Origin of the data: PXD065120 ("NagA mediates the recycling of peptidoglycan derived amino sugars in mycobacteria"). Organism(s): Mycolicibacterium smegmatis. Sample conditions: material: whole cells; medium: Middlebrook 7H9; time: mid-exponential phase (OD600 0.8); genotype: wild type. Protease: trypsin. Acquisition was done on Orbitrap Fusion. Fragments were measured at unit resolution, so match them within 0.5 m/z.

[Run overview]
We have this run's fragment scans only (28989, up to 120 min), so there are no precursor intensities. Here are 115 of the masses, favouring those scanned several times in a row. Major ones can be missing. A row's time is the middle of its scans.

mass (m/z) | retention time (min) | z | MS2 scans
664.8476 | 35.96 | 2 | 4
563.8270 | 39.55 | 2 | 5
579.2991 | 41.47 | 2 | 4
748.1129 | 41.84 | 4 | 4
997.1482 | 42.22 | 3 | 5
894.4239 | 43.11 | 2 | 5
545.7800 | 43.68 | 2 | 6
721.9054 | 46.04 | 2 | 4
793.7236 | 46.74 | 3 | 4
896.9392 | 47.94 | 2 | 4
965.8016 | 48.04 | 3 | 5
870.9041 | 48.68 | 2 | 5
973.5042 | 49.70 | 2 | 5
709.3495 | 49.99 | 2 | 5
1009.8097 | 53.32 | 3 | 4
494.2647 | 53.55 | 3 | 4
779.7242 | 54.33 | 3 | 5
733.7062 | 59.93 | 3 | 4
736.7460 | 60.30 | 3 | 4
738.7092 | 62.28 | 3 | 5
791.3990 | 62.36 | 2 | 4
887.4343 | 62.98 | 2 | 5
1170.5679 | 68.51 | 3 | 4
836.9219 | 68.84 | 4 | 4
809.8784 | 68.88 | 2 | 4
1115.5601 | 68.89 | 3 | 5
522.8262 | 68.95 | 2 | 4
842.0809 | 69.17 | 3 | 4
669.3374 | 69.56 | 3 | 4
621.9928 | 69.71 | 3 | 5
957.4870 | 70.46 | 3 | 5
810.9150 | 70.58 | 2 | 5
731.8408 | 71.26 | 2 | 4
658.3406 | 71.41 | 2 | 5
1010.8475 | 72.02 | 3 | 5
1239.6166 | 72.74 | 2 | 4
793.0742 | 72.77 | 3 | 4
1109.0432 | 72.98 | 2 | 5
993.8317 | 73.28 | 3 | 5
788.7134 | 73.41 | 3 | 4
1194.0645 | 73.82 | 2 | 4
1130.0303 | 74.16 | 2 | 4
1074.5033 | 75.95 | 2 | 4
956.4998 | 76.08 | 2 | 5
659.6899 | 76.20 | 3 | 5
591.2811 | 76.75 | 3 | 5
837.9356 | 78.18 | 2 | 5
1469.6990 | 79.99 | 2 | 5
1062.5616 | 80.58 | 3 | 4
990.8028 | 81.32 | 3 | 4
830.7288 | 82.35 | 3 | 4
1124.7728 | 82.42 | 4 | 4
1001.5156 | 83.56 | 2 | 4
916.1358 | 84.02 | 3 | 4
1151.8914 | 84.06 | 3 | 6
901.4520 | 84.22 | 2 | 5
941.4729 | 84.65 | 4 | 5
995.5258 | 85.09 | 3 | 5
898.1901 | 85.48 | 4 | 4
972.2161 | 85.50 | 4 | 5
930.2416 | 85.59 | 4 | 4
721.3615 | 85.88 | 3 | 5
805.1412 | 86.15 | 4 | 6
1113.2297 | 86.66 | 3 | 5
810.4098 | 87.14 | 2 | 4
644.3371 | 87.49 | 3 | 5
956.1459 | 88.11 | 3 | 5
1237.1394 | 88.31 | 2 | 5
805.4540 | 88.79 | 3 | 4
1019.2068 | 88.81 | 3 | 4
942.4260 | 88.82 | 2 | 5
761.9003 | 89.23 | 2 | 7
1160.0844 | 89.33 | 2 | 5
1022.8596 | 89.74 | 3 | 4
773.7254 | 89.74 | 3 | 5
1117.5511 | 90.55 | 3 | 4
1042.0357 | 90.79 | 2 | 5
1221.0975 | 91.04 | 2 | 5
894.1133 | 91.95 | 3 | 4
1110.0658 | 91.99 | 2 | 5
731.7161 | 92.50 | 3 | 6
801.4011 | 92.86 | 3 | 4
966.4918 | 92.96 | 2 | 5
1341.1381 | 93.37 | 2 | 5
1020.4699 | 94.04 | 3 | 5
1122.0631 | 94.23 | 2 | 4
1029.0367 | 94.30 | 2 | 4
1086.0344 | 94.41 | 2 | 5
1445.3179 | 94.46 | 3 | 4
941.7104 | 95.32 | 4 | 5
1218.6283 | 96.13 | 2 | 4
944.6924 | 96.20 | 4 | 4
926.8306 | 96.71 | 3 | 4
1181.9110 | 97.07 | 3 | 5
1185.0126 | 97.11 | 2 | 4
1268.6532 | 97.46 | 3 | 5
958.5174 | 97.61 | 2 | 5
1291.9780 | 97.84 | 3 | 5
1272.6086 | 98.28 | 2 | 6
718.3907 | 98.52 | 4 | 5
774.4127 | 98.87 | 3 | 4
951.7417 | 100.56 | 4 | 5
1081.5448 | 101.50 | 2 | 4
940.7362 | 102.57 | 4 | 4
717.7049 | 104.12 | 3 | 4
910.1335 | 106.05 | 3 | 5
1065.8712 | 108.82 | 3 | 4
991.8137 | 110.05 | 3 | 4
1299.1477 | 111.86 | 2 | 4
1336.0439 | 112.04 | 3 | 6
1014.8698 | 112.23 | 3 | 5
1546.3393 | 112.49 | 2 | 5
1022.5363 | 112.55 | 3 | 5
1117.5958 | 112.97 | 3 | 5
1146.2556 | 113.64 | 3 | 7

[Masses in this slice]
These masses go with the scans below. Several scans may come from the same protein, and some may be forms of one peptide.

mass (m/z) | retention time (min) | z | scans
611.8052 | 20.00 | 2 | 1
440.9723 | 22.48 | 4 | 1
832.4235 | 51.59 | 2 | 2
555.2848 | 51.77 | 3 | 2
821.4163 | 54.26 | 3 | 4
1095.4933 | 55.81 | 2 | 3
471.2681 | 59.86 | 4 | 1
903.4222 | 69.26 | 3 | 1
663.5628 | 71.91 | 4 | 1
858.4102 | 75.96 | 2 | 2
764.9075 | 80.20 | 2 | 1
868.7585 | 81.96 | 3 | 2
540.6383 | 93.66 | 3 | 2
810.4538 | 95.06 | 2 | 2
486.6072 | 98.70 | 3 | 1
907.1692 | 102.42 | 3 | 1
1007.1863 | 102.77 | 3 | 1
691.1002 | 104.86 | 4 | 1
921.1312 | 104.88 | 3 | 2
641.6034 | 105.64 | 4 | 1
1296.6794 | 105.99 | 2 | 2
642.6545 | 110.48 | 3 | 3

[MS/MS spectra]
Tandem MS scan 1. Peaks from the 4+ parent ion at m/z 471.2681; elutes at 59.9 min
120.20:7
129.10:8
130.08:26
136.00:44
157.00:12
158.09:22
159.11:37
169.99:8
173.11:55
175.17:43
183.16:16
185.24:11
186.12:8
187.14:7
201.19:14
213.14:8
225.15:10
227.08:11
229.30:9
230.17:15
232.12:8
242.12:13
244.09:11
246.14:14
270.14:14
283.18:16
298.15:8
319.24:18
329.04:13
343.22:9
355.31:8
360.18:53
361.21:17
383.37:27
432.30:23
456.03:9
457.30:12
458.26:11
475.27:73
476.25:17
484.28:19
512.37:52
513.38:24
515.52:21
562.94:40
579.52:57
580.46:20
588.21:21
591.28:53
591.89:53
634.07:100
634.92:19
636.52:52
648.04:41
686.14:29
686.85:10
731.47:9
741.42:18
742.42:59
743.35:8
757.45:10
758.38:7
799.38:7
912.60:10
Marked peaks: 129.10 [a1] | 158.09 [y1-NH3] | 175.17 [y1] | 246.14 [y2] | 270.14 [b2] | 343.22 [y3-NH3] | 355.31 [a3] | 360.18 [y3] | 361.21 [y3 M+1] | 383.37 [b3] | 457.30 [y4-H2O] | 475.27 [y4] | 476.25 [y4 M+1] | 512.37 [b4] | 513.38 [b4 M+1] | 515.52 [y9^2] | 562.94 [b9^2] | 588.21 [y5] | 591.28 [b10^2] | 636.52 [y11^2] | 648.04 [b11^2] | 686.14 [y12^2] | 741.42 [y7-NH3 or y13-H2O^2]
Rank 1: RILEVIERDGLLDNAR (very high, 99%)
From: L-lysine-epsilon aminotransferase (lat, I7FH82)

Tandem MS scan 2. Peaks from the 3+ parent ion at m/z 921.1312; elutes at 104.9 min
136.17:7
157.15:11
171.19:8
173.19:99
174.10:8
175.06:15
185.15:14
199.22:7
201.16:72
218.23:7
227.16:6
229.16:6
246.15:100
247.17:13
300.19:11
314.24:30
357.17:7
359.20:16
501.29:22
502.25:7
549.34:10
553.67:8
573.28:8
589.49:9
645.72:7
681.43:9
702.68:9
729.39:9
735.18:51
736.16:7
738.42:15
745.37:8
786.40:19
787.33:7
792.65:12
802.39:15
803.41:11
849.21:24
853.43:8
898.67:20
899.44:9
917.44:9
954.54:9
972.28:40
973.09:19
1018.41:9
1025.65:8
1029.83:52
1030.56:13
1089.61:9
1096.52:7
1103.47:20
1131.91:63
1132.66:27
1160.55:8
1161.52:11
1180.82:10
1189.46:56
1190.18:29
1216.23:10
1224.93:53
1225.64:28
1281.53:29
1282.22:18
Marked peaks: 157.15 [y1-H2O] | 173.19 [a2] | 175.06 [y1] | 201.16 [b2] | 229.16 [y2-NH3] | 246.15 [y2] | 314.24 [b3] | 357.17 [a4] | 549.34 [y10^2] | 573.28 [y5] | 735.18 [y13^2] | 792.65 [y14^2] | 849.21 [y15^2] | 898.67 [y16^2] | 954.54 [b17^2] | 972.28 [y17^2] | 1029.83 [y18^2] | 1103.47 [y19^2] | 1131.91 [y20^2] | 1160.55 [b11-H2O] | 1189.46 [y21^2] | 1224.93 [y22^2] | 1281.53 [y23^2]
Rank 1: SILADGFDFVLDLEESRGSHLVDAR (very high, 99%)
From: L-lysine-epsilon aminotransferase (lat, I7FH82)

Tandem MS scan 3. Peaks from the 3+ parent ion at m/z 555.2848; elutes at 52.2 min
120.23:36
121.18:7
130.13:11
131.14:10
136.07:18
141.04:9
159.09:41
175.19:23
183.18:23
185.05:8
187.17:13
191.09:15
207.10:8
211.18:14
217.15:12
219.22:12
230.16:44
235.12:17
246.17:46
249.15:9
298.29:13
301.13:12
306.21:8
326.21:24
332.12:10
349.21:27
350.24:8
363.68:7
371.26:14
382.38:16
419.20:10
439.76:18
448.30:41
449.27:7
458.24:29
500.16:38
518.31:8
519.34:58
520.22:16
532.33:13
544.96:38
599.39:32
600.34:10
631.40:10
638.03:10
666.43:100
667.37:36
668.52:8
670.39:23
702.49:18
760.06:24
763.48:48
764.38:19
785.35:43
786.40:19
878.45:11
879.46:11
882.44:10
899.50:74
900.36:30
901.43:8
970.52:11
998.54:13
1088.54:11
Marked peaks: 120.23 [imm F] | 175.19 [y1] | 349.21 [y3] | 350.24 [y3 M+1] | 371.26 [b3] | 448.30 [y4] | 449.27 [y4 M+1] | 500.16 [b9^2 or b4] | 519.34 [y5] | 520.22 [y5 M+1] | 599.39 [b5] | 600.34 [b5 M+1] | 666.43 [y6] | 667.37 [y6 M+1] | 670.39 [b6] | 785.35 [b7] | 786.40 [b7 M+1] | 879.46 [y8] | 899.50 [b8] | 900.36 [b8 M+1] | 998.54 [b9]
Rank 1: RVDEVADNVFAVSSR (very high, 99%)
From: L-lysine-epsilon aminotransferase (lat, I7FH82)

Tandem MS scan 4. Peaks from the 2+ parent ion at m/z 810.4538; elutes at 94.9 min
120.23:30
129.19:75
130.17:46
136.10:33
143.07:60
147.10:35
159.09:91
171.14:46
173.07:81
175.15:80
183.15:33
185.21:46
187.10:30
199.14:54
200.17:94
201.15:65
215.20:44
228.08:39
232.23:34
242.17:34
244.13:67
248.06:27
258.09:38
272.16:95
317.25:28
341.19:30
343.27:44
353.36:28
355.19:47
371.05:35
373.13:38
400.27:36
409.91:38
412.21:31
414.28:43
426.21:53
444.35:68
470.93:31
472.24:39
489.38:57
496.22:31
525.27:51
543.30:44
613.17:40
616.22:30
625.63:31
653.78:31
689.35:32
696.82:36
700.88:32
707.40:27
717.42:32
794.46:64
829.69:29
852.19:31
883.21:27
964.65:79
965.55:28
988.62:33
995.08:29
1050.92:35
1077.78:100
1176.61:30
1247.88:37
Marked peaks: 120.23 [imm F] | 129.19 [y1-H2O] | 147.10 [y1] | 173.07 [b2] | 244.13 [b3] | 248.06 [y2] | 355.19 [b4-H2O] | 373.13 [b4] | 426.21 [b5-H2O] | 444.35 [b5] | 489.38 [y4] | 525.27 [b6-H2O] | 543.30 [b6] | 707.40 [y6] | 794.46 [y7] | 964.65 [y9] | 965.55 [y9 M+1] | 1077.78 [y10] | 1176.61 [y11] | 1247.88 [y12]
Rank 1: TAAEAVIGLSFAQITK (very high, 99%)
From: N-acetyltransferase domain-containing protein (MSMEG_6565, A0R6I9)

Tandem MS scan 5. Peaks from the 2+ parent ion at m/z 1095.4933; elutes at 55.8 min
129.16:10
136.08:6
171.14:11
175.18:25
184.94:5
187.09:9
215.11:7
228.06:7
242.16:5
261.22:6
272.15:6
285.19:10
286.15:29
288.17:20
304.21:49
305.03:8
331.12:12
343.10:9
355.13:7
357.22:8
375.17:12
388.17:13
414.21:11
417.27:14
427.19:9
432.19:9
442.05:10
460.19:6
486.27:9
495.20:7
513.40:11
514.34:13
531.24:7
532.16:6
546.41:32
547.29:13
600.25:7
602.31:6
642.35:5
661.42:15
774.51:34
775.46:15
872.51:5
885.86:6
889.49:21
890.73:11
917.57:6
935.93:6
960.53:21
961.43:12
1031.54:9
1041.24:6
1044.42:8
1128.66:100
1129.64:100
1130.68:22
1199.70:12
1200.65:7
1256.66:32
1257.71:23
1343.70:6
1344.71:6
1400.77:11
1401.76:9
Marked peaks: 171.14 [b2-H2O] | 175.18 [y1] | 286.15 [b3-H2O] | 288.17 [y2] | 304.21 [b3] | 417.27 [y3] | 460.19 [b5] | 513.40 [b6-H2O] | 514.34 [b6-NH3] | 531.24 [b6] | 546.41 [y4] | 547.29 [y4 M+1] | 600.25 [b7-H2O] | 661.42 [y5] | 774.51 [y6] | 775.46 [y6 M+1] | 872.51 [y7-NH3] | 889.49 [y7] | 960.53 [y8] | 961.43 [y8 M+1] | 1031.54 [y9] | 1044.42 [b13-H2O] | 1128.66 [y10] | 1199.70 [y11] | 1200.65 [y11 M+1] | 1256.66 [y12] | 1257.71 [y12 M+1] | 1343.70 [y13] | 1400.77 [y14] | 1401.76 [y14 M+1]
Rank 1: TSDVGASGDGSGAPAADLDEEIR (very high, 99%)
From: N-acetyltransferase domain-containing protein (MSMEG_6565, A0R6I9)

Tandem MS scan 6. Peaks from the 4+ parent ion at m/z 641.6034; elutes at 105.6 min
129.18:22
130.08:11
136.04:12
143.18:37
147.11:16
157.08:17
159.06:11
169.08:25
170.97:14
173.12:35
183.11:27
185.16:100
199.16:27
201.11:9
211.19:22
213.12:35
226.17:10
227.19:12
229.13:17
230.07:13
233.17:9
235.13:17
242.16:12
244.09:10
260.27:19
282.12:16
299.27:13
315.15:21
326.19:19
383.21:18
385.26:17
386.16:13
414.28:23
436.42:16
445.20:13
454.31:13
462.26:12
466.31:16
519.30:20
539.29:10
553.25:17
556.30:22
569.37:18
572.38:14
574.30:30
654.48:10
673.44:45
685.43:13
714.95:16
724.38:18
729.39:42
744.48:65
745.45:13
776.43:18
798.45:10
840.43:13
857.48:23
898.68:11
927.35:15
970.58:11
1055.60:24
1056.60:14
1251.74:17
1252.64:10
Marked peaks: 147.11 [y1] | 185.16 [a2] | 213.12 [b2] | 242.16 [a3 or y2-H2O] | 260.27 [y2] | 385.26 [b4] | 445.20 [y4] | 454.31 [a5] | 553.25 [b6] | 556.30 [y5-H2O] | 574.30 [y5] | 654.48 [b12^2] | 673.44 [y6] | 744.48 [y7] | 857.48 [y8]
Rank 1: VLGDPALPHLFFVDGGALAVENALK (high, 90%)
From: L-lysine-epsilon aminotransferase (lat, I7FH82)

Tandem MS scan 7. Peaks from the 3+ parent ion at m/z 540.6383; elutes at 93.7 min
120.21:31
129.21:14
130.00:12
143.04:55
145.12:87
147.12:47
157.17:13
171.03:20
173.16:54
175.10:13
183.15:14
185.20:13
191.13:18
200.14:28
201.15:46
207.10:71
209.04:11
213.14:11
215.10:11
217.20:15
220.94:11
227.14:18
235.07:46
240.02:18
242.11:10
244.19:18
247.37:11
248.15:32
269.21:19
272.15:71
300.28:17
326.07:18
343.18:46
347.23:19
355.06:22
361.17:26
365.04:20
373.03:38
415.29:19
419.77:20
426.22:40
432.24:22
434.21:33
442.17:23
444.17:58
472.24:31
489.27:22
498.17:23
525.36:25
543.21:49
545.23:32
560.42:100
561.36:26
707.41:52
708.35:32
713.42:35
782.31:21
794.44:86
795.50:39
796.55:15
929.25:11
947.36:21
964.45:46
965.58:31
Same neutral mass as scan 4, in a different charge state. The peaks in common include that scan's b5, b6, y1, y2, y4, y6, y7 and y9.
Marked peaks: 120.21 [imm F] | 145.12 [a2] | 147.12 [y1] | 173.16 [b2] | 244.19 [b3] | 248.15 [y2] | 355.06 [b4-H2O] | 361.17 [y3] | 373.03 [b4] | 426.22 [b5-H2O] | 444.17 [b5] | 489.27 [y4] | 525.36 [b6-H2O] | 543.21 [b6] | 560.42 [y5] | 561.36 [y5 M+1] | 707.41 [y6] | 713.42 [b8] | 794.44 [y7] | 795.50 [y7 M+1] | 964.45 [y9] | 965.58 [y9 M+1]
Rank 1: TAAEAVIGLSFAQITK (very high, 99%)
From: N-acetyltransferase domain-containing protein (MSMEG_6565, A0R6I9)

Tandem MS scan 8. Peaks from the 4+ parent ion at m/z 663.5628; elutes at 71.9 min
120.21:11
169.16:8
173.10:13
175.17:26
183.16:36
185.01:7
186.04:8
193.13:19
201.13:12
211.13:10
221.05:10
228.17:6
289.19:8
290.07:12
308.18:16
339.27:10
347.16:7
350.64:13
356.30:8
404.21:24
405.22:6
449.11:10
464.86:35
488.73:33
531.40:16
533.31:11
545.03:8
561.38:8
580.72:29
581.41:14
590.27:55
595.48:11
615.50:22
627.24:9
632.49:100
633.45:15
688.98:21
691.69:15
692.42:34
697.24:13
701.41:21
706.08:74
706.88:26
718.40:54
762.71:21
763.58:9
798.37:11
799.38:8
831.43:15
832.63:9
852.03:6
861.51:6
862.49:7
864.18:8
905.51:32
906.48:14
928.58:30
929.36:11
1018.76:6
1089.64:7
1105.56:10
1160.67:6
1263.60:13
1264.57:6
Marked peaks: 120.21 [imm F] | 175.17 [y1] | 290.07 [y2 or b3] | 347.16 [y3] | 404.21 [y4] | 405.22 [y4 M+1] | 464.86 [y9^2] | 488.73 [b9^2] | 533.31 [y5] | 580.72 [b11^2] | 590.27 [y6] | 627.24 [b6] | 632.49 [b12^2] | 706.08 [b13^2] | 718.40 [y7] | 762.71 [b14^2] | 798.37 [b15^2] | 831.43 [y8] | 832.63 [y8 M+1] | 861.51 [b8] | 862.49 [b16^2] | 928.58 [y9] | 1089.64 [b10] | 1160.67 [b11] | 1263.60 [b12] | 1264.57 [b12 M+1]
Rank 1: AAFEAHPHDIACFIAEPIQGEGGDR (very high, 99%)
From: L-lysine-epsilon aminotransferase (lat, I7FH82)

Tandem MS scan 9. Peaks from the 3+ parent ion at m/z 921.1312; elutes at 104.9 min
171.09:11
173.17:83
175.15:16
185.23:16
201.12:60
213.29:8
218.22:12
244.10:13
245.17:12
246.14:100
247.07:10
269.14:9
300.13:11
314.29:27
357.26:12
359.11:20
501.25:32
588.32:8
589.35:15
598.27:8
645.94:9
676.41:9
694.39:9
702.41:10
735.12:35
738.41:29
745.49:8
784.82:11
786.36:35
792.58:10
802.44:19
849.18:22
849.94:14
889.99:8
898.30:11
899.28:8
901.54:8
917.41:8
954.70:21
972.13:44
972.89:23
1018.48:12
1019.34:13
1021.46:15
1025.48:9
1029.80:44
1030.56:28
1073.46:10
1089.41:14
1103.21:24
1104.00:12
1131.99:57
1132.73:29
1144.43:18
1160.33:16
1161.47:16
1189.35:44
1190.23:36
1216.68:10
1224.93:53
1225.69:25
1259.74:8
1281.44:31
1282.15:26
Same precursor as scan 2 and at about the same time. Recurring here: scan 2's y15^2, y17^2, y18^2, y19^2, y20^2, y21^2, y22^2 and y23^2.
Marked peaks: 173.17 [a2] | 175.15 [y1] | 201.12 [b2] | 246.14 [y2] | 314.29 [b3] | 357.26 [a4] | 676.41 [a7] | 735.12 [y13^2] | 792.58 [y14^2] | 849.18 [y15^2] | 954.70 [b17^2] | 972.13 [y17^2] | 1029.80 [y18^2] | 1103.21 [y19^2] | 1131.99 [y20^2] | 1189.35 [y21^2] | 1224.93 [y22^2] | 1281.44 [y23^2]
Rank 1: SILADGFDFVLDLEESRGSHLVDAR (very high, 99%)
From: L-lysine-epsilon aminotransferase (lat, I7FH82)

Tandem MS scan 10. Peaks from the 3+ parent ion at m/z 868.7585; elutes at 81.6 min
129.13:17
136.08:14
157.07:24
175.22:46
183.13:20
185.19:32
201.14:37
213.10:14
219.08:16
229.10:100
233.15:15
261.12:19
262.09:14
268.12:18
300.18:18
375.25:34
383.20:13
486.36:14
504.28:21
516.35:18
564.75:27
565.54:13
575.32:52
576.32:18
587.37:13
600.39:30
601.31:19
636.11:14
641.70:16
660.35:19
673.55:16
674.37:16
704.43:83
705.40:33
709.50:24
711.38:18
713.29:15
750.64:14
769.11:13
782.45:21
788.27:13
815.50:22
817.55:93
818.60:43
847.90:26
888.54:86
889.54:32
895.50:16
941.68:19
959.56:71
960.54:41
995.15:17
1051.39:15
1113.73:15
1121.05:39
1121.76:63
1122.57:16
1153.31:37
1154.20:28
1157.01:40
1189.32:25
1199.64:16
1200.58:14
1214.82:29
Marked peaks: 136.08 [imm Y] | 175.22 [y1] | 201.14 [a2] | 229.10 [b2] | 300.18 [b3] | 375.25 [y3] | 486.36 [y4-H2O] | 504.28 [y4] | 575.32 [y5] | 576.32 [y5 M+1] | 704.43 [y6] | 705.40 [y6 M+1] | 769.11 [y21^3] | 815.50 [b7] | 817.55 [y7] | 888.54 [y8] | 889.54 [y8 M+1] | 895.50 [y17^2 or b8-NH3] | 959.56 [y9] | 960.54 [y9 M+1] | 1051.39 [b20^2] | 1153.31 [y21^2]
Rank 1: IDAPYVRPGLDDDAM(ox)AALEAESLR (very high, 99%)
From: L-lysine-epsilon aminotransferase (lat, I7FH82)

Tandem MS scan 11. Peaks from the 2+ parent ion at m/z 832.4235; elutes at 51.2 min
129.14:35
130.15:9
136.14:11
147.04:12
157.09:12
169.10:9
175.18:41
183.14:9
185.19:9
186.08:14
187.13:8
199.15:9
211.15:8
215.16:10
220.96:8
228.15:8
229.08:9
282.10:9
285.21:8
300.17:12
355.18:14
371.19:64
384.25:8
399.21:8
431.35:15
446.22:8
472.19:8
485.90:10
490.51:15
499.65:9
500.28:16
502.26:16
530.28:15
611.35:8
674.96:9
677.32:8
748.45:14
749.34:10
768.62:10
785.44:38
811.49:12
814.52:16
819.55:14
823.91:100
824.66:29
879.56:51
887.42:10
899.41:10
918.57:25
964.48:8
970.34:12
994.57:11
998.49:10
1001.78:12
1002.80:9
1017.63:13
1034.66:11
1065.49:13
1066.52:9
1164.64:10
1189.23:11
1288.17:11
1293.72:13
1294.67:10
Same neutral mass as scan 3, at another charge. Recurring here: that scan's b3, b7, b8, b9, y1 and y8.
Marked peaks: 129.14 [a1] | 157.09 [y1-H2O] | 175.18 [y1] | 228.15 [a2] | 371.19 [b3] | 384.25 [b7-H2O^2] | 431.35 [y4-NH3 or y8-H2O^2] | 500.28 [b4] | 748.45 [y7-NH3] | 785.44 [b7] | 879.56 [y8] | 899.41 [b8] | 994.57 [y9] | 998.49 [b9] | 1065.49 [y10] | 1066.52 [y10 M+1] | 1164.64 [y11] | 1293.72 [y12] | 1294.67 [y12 M+1]
Rank 1: RVDEVADNVFAVSSR (very high, 99%)
From: L-lysine-epsilon aminotransferase (lat, I7FH82)

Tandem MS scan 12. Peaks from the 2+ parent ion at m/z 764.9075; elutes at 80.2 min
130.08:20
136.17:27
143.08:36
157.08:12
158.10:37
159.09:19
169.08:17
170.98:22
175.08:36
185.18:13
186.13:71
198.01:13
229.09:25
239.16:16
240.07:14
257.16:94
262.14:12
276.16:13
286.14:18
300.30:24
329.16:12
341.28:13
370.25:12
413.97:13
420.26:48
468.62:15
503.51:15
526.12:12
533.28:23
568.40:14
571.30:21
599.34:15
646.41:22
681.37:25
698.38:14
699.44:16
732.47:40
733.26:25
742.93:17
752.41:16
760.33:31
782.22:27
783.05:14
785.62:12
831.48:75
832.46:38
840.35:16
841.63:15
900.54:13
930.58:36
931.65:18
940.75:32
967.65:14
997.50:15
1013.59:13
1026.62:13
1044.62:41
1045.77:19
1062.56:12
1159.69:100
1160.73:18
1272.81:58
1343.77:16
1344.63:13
Marked peaks: 157.08 [y1-H2O] | 158.10 [a2] | 169.08 [b2-NH3] | 175.08 [y1] | 186.13 [b2] | 229.09 [a3] | 239.16 [b3-H2O] | 257.16 [b3] | 262.14 [y2] | 370.25 [b4] | 420.26 [y4] | 533.28 [y5] | 571.30 [a6] | 599.34 [b6] | 646.41 [y6] | 681.37 [b7-NH3] | 698.38 [b7] | 752.41 [b8-NH3] | 760.33 [y7] | 831.48 [y8] | 832.46 [y8 M+1] | 930.58 [y9] | 931.65 [y9 M+1] | 1026.62 [y10-H2O] | 1044.62 [y10] | 1045.77 [y10 M+1] | 1159.69 [y11] | 1160.73 [y11 M+1] | 1272.81 [y12] | 1343.77 [y13] | 1344.63 [y13 M+1]
Rank 1: NAAIDNVANLLGTSR (very high, 99%)
From: N-acetyltransferase domain-containing protein (MSMEG_6565, A0R6I9)

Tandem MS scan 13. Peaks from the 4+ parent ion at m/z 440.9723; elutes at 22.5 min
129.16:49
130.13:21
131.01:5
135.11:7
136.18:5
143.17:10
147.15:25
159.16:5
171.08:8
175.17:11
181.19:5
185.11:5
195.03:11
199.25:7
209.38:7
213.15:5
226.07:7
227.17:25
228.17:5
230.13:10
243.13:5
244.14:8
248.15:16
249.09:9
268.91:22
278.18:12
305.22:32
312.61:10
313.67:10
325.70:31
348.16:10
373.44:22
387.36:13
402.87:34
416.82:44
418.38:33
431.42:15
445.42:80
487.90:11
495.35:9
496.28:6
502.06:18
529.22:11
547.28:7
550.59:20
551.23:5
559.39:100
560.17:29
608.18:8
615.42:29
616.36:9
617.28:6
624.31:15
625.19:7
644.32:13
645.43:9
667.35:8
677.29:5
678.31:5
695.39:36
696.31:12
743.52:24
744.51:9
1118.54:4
Marked peaks: 129.16 [y1-H2O] | 147.15 [y1] | 226.07 [b2-H2O] | 227.17 [b2-NH3] | 230.13 [y2-H2O] | 244.14 [b2] | 248.15 [y2] | 305.22 [y3] | 312.61 [b5^2] | 348.16 [b6^2] | 373.44 [b10^3] | 416.82 [b7^2] | 418.38 [y4] | 445.42 [b8^2] | 495.35 [b4] | 502.06 [b9^2] | 547.28 [y5] | 559.39 [b10^2] | 624.31 [b5] | 625.19 [b5 M+1] | 644.32 [y6] | 667.35 [a6] | 677.29 [b6-H2O] | 695.39 [b6] | 696.31 [b6 M+1]
Rank 1: SRHNEAHGIDPELGTK (very high, 99%)
From: L-lysine-epsilon aminotransferase (lat, I7FH82)

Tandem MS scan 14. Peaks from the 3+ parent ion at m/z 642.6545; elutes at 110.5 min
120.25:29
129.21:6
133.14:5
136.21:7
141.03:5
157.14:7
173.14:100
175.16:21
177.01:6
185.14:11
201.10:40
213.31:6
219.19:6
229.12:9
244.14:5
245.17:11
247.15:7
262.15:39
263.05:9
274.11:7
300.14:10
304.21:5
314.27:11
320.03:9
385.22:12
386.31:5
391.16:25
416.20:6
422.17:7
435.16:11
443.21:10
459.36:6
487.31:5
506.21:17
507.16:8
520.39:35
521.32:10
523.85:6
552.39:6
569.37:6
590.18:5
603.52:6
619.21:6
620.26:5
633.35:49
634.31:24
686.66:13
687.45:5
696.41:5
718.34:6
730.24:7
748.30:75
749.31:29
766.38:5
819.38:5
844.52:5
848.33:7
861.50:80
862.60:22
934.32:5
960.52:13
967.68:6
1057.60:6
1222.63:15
Compared with scan 2, the neutral mass is about 835.43 Da lighter. Recurring here: scan 2's b2, b3 and y1.
Marked peaks: 120.25 [imm F] | 157.14 [y1-H2O] | 173.14 [a2] | 175.16 [y1] | 201.10 [b2] | 244.14 [y2-H2O] | 245.17 [y2-NH3] | 262.15 [y2] | 314.27 [b3] | 385.22 [b4] | 391.16 [y3] | 520.39 [y4] | 521.32 [y4 M+1] | 633.35 [y5] | 634.31 [y5 M+1] | 748.30 [y6] | 749.31 [y6 M+1] | 819.38 [b8] | 844.52 [y7-NH3] | 861.50 [y7] | 862.60 [y7 M+1] | 960.52 [y8] | 1222.63 [y10]
Rank 1: SILADGFDFVLDLEESR (very high, 99%)
From: L-lysine-epsilon aminotransferase (lat, I7FH82)

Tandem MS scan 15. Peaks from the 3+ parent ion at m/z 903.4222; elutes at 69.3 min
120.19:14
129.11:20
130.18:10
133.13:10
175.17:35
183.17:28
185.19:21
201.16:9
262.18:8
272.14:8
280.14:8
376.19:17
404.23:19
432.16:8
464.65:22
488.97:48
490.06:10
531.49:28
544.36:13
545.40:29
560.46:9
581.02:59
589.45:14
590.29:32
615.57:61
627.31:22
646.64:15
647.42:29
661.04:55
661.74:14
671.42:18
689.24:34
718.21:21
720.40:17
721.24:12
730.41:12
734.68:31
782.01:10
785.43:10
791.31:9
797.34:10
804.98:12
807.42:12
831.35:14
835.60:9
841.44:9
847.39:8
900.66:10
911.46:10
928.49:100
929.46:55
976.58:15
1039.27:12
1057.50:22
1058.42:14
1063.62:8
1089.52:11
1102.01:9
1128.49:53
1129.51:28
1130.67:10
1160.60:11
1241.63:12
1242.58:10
Against scan 8, this peptide measures about 57.02 Da heavier. Shared peaks include scan 8's b11, b11^2, y1, y4, y6, y7, y8 and y9. Shifted by that mass, divided by the ion's charge: that scan's b12^2 to 661.04, b13^2 to 734.68.
Marked peaks: 120.19 [imm F] | 175.17 [y1] | 262.18 [a3] | 404.23 [y4] | 488.97 [b9^2] | 545.40 [b10^2] | 581.02 [b11^2] | 590.29 [y6] | 627.31 [b6] | 661.04 [b12^2] | 718.21 [y7] | 734.68 [b13^2] | 807.42 [y22^3 or b23^3] | 831.35 [y8] | 911.46 [y9-NH3] | 928.49 [y9] | 929.46 [y9 M+1] | 976.58 [b9] | 1057.50 [y10] | 1058.42 [y10 M+1] | 1089.52 [b10] | 1128.49 [y11] | 1129.51 [y11 M+1] | 1160.60 [b11] | 1241.63 [y12] | 1242.58 [y12 M+1]
Rank 1: AAFEAHPHDIAC(cam)FIAEPIQGEGGDR (very high, 99%)
From: L-lysine-epsilon aminotransferase (lat, I7FH82)

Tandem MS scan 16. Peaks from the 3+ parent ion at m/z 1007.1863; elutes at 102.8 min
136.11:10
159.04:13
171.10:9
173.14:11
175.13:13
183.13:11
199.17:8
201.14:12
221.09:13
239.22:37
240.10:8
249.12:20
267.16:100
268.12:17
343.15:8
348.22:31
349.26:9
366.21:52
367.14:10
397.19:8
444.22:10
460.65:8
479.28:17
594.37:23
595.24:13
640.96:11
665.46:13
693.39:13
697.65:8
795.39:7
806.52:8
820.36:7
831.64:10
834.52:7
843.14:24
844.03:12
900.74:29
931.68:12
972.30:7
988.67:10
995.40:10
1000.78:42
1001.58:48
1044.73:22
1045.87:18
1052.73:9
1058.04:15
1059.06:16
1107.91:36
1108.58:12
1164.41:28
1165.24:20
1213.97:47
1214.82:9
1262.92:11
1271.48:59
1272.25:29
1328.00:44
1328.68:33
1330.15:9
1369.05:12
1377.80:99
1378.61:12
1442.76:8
Relative to scan 12, the neutral mass is about 1490.74 Da heavier. Shared peaks include scan 12's y1, y8 and y10.
Marked peaks: 175.13 [y1] | 239.22 [a2] | 249.12 [b2-H2O] | 267.16 [b2] | 348.22 [b3-H2O] | 366.21 [b3] | 367.14 [b3 M+1] | 479.28 [b4] | 594.37 [b5] | 693.39 [b6] | 697.65 [b19^3] | 806.52 [b7] | 831.64 [y8] | 843.14 [y16^2] | 900.74 [y17^2] | 988.67 [b18^2] | 1000.78 [y19^2] | 1001.58 [p-H2O^3] | 1044.73 [y10] | 1045.87 [y10 M+1] | 1058.04 [y20^2] | 1107.91 [y21^2] | 1164.41 [y22^2] | 1213.97 [y23^2] | 1271.48 [y24^2] | 1328.00 [y25^2]
Rank 1: HEVLDVIVDAEDRNAAIDNVANLLGTSR (very high, 99%)
From: N-acetyltransferase domain-containing protein (MSMEG_6565, A0R6I9)

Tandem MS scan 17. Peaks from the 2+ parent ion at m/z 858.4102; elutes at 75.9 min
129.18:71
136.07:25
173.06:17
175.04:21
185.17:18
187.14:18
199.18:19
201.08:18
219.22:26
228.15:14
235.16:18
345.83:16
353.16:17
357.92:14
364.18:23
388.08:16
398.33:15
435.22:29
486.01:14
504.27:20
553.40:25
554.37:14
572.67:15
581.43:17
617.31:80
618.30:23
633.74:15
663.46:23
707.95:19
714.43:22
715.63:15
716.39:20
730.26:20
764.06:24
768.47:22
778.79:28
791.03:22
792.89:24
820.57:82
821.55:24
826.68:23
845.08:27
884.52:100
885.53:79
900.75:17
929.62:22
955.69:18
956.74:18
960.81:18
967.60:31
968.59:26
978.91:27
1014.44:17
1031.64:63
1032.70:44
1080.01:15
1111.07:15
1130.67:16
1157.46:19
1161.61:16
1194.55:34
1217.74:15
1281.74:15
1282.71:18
Marked peaks: 136.07 [imm Y] | 175.04 [y1] | 199.18 [b2-H2O] | 364.18 [b3] | 435.22 [b4] | 504.27 [b5-H2O] | 617.31 [y5] | 618.30 [y5 M+1] | 716.39 [y6] | 884.52 [y8] | 1031.64 [y9] | 1032.70 [y9 M+1] | 1194.55 [y10] | 1281.74 [y11]
Rank 1: SEM(ox)ASYFPAVPM(ox)VVR (very high, 99%)
From: N-acetyltransferase domain-containing protein (MSMEG_6565, A0R6I9)

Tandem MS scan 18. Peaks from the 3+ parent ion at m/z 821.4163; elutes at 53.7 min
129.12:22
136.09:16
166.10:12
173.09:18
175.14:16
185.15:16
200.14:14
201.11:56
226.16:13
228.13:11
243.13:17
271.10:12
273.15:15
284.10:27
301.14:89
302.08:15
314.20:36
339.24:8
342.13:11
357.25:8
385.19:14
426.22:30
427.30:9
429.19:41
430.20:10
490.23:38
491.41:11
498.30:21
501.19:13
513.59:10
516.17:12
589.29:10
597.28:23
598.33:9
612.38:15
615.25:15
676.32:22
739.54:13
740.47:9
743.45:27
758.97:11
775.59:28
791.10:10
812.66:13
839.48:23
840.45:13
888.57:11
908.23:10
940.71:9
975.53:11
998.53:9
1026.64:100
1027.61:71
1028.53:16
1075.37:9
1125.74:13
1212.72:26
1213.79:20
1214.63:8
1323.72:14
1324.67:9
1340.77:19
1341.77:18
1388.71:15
Marked peaks: 136.09 [imm Y] | 173.09 [a2] | 175.14 [y1] | 201.11 [b2] | 228.13 [y2-H2O] | 314.20 [b3] | 357.25 [a4] | 385.19 [b4] | 490.23 [y4] | 491.41 [y4 M+1] | 589.29 [y5] | 676.32 [y6] | 791.10 [y14^2] | 812.66 [b16^2] | 839.48 [y7] | 840.45 [y7 M+1] | 975.53 [y18^2] | 1026.64 [b20-H2O^2] | 1075.37 [y20^2]
Rank 1: AELAQAALNKPSNSDIYSVPM(ox)AR (high, 90%)
From: L-lysine-epsilon aminotransferase (lat, I7FH82)

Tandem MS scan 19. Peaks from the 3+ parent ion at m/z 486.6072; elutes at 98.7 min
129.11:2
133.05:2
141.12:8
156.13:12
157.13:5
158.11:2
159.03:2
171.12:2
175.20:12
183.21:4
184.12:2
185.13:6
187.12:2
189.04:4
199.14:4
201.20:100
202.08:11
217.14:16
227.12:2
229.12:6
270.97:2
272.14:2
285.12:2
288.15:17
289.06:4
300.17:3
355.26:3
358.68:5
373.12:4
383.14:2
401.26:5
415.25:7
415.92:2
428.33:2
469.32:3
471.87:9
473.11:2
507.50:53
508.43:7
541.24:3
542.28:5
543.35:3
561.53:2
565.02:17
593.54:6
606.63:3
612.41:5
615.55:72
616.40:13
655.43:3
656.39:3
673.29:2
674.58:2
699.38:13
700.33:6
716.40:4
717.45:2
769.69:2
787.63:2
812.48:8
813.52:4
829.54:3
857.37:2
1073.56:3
Marked peaks: 175.20 [y1] | 201.20 [a2] | 229.12 [b2] | 358.68 [y6^2] | 471.87 [y8^2] | 507.50 [y9^2 or b10^2] | 565.02 [y10^2] | 615.55 [y11^2] | 699.38 [y6-NH3] | 700.33 [y6-NH3 M+1] | 716.40 [y6] | 717.45 [y6 M+1]
Rank 1: DITDALLSALNRR (very high, 99%)
From: N-acetyltransferase domain-containing protein (MSMEG_6565, A0R6I9)

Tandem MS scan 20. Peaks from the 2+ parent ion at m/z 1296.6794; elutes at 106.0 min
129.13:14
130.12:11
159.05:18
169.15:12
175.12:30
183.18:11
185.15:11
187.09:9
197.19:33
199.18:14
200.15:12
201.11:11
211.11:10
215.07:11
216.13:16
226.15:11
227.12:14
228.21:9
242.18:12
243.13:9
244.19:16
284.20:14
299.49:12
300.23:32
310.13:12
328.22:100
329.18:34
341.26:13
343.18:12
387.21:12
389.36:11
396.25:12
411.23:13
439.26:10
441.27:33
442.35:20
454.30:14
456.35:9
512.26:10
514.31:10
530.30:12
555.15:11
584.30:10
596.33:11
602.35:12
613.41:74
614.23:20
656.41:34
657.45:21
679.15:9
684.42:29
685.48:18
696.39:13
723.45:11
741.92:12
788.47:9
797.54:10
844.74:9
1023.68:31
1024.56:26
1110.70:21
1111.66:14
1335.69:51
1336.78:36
Marked peaks: 175.12 [y1] | 187.09 [a2] | 197.19 [b2-H2O] | 215.07 [b2] | 300.23 [a3] | 310.13 [b3-H2O] | 328.22 [b3] | 387.21 [y3] | 441.27 [b4] | 596.33 [y5-NH3] | 613.41 [y5] | 614.23 [y5 M+1] | 656.41 [b6] | 684.42 [y6] | 797.54 [y7] | 1023.68 [y9] | 1110.70 [y10] | 1111.66 [y10 M+1] | 1335.69 [y13] | 1336.78 [y13 M+1]
Rank 1: (ac)-TALLNTPVSGSSSPGASPELAPELVR (very high, 99%)
From: L-lysine-epsilon aminotransferase (lat, I7FH82)

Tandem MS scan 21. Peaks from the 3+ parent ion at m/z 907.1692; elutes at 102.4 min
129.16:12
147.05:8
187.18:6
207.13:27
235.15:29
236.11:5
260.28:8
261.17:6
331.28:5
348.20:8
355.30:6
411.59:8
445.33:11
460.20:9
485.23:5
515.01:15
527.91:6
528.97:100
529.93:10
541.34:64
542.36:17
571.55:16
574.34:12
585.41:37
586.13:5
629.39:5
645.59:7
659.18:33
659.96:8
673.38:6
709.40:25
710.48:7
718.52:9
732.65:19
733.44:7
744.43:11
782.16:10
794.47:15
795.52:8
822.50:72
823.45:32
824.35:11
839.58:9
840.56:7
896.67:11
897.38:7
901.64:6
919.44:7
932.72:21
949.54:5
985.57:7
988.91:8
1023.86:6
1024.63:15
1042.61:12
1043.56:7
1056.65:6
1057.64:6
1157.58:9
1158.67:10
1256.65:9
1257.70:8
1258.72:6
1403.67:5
Compared with scan 6, this peptide measures about 156.10 Da heavier. Recurring here: that scan's y1, y2, y4, y5, y6 and y7. Shifted by that mass, divided by the ion's charge: that scan's b4 to 541.34 (b5 here), b6 to 709.40 (b7 here), b12^2 to 732.65 (b13^2 here).
Marked peaks: 129.16 [a1 or y1-H2O] | 147.05 [y1] | 260.28 [y2] | 331.28 [y3] | 355.30 [b7^2] | 445.33 [y4] | 460.20 [b9^2] | 528.97 [b10^2] | 541.34 [b5] | 542.36 [b5 M+1] | 574.34 [y5] | 585.41 [b11^2] | 659.18 [b12^2] | 673.38 [y6] | 709.40 [b7] | 710.48 [b7 M+1] | 732.65 [b13^2] | 744.43 [y7] | 782.16 [b14^2] | 794.47 [a8] | 822.50 [b8] | 823.45 [b8 M+1] | 839.58 [b15^2] | 896.67 [b17^2] | 919.44 [b9] | 949.54 [y18^2] | 985.57 [y10] | 1042.61 [y11] | 1043.56 [y11 M+1] | 1056.65 [b10] | 1157.58 [y12] | 1256.65 [y13] | 1257.70 [y13 M+1] | 1403.67 [y14]
Rank 1: RVLGDPALPHLFFVDGGALAVENALK (very high, 99%)
From: L-lysine-epsilon aminotransferase (lat, I7FH82)

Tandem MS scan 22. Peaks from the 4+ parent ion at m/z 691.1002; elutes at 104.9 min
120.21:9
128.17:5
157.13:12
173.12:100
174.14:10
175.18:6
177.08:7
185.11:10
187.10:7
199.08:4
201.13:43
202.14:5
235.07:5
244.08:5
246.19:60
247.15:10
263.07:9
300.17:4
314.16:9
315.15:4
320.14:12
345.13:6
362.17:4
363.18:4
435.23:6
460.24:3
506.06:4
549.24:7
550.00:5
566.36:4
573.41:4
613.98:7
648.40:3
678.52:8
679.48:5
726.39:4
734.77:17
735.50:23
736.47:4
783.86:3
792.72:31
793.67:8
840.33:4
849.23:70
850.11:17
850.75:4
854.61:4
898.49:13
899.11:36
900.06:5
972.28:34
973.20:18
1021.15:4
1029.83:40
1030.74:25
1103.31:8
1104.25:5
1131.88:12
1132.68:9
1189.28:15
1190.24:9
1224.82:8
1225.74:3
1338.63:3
Same neutral mass as scan 2, at another charge and at about the same time. Recurring here: scan 2's y15^2, y16^2, y17^2, y18^2, y19^2, y20^2, y21^2 and y22^2.
Marked peaks: 120.21 [imm F] | 157.13 [y1-H2O] | 173.12 [a2] | 201.13 [b2] | 246.19 [y2] | 314.16 [b3] | 460.24 [y4] | 573.41 [y5] | 613.98 [y11^2] | 678.52 [y12^2] | 734.77 [y13^2] | 792.72 [y14^2] | 849.23 [y15^2] | 898.49 [y16^2] | 972.28 [y17^2] | 1029.83 [y18^2] | 1103.31 [y19^2] | 1131.88 [y20^2] | 1189.28 [y21^2] | 1224.82 [y22^2] | 1338.63 [y12-NH3]
Rank 1: SILADGFDFVLDLEESRGSHLVDAR (very high, 99%)
From: L-lysine-epsilon aminotransferase (lat, I7FH82)

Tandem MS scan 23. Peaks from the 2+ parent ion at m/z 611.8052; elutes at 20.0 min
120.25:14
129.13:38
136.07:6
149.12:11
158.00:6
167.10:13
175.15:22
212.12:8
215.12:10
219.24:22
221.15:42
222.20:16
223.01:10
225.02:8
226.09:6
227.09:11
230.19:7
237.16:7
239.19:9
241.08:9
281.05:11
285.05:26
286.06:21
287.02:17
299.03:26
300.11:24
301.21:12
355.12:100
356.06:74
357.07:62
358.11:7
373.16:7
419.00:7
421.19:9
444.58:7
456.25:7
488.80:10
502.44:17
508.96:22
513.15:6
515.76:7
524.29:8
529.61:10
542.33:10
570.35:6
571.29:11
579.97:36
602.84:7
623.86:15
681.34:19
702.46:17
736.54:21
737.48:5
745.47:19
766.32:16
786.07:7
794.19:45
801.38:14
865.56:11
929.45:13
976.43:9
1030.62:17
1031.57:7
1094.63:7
Marked peaks: 158.00 [y1-NH3] | 175.15 [y1] | 212.12 [b2-H2O] | 215.12 [y2-NH3] | 230.19 [b2] | 285.05 [y3-H2O] | 602.84 [p-H2O^2] | 766.32 [y7] | 865.56 [y8] | 976.43 [y9-NH3] | 1030.62 [b10-H2O] | 1094.63 [y10]
Rank 1: KTQVC(cam)GVM(ox)AGR (high, 90%)
From: L-lysine-epsilon aminotransferase (lat, I7FH82)

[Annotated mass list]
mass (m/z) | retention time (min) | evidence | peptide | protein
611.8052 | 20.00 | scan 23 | KTQVC(cam)GVM(ox)AGR | lat
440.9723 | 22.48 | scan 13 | SRHNEAHGIDPELGTK | lat
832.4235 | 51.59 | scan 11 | RVDEVADNVFAVSSR | lat
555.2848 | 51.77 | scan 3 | RVDEVADNVFAVSSR | lat
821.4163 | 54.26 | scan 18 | AELAQAALNKPSNSDIYSVPM(ox)AR | lat
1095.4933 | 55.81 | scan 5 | TSDVGASGDGSGAPAADLDEEIR | N-acetyltransferase domain-containing protein (A0R6I9)
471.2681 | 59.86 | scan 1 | RILEVIERDGLLDNAR | lat
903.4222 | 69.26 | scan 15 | AAFEAHPHDIAC(cam)FIAEPIQGEGGDR | lat
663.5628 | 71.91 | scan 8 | AAFEAHPHDIACFIAEPIQGEGGDR | lat
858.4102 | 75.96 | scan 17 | SEM(ox)ASYFPAVPM(ox)VVR | N-acetyltransferase domain-containing protein (A0R6I9)
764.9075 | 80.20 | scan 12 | NAAIDNVANLLGTSR | N-acetyltransferase domain-containing protein (A0R6I9)
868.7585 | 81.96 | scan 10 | IDAPYVRPGLDDDAM(ox)AALEAESLR | lat
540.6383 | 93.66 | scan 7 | TAAEAVIGLSFAQITK | N-acetyltransferase domain-containing protein (A0R6I9)
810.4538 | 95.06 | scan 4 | TAAEAVIGLSFAQITK | N-acetyltransferase domain-containing protein (A0R6I9)
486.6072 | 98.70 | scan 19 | DITDALLSALNRR | N-acetyltransferase domain-containing protein (A0R6I9)
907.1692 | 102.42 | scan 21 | RVLGDPALPHLFFVDGGALAVENALK | lat
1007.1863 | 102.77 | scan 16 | HEVLDVIVDAEDRNAAIDNVANLLGTSR | N-acetyltransferase domain-containing protein (A0R6I9)
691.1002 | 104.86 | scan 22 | SILADGFDFVLDLEESRGSHLVDAR | lat
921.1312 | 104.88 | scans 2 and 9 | SILADGFDFVLDLEESRGSHLVDAR | lat
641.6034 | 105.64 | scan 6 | VLGDPALPHLFFVDGGALAVENALK | lat
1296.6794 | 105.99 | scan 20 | (ac)-TALLNTPVSGSSSPGASPELAPELVR | lat
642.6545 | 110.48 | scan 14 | SILADGFDFVLDLEESR | lat

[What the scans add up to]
- Scans 1, 2, 3, 6, 8, 9, 10, 11, 13, 14, 15, 18, 20, 21, 22 and 23: 12 peptides of L-lysine-epsilon aminotransferase (lat, I7FH82). These scans cover residues 2-27, 33-57, 89-111, 118-143, 150-165, 202-225, 229-253, 307-332 and 349-364 of its 454 residues.
- Scans 4, 5, 7, 12, 16, 17 and 19: 6 peptides of N-acetyltransferase domain-containing protein (MSMEG_6565, A0R6I9). These scans cover residues 19-75, 125-147 and 207-221 of its 229 residues.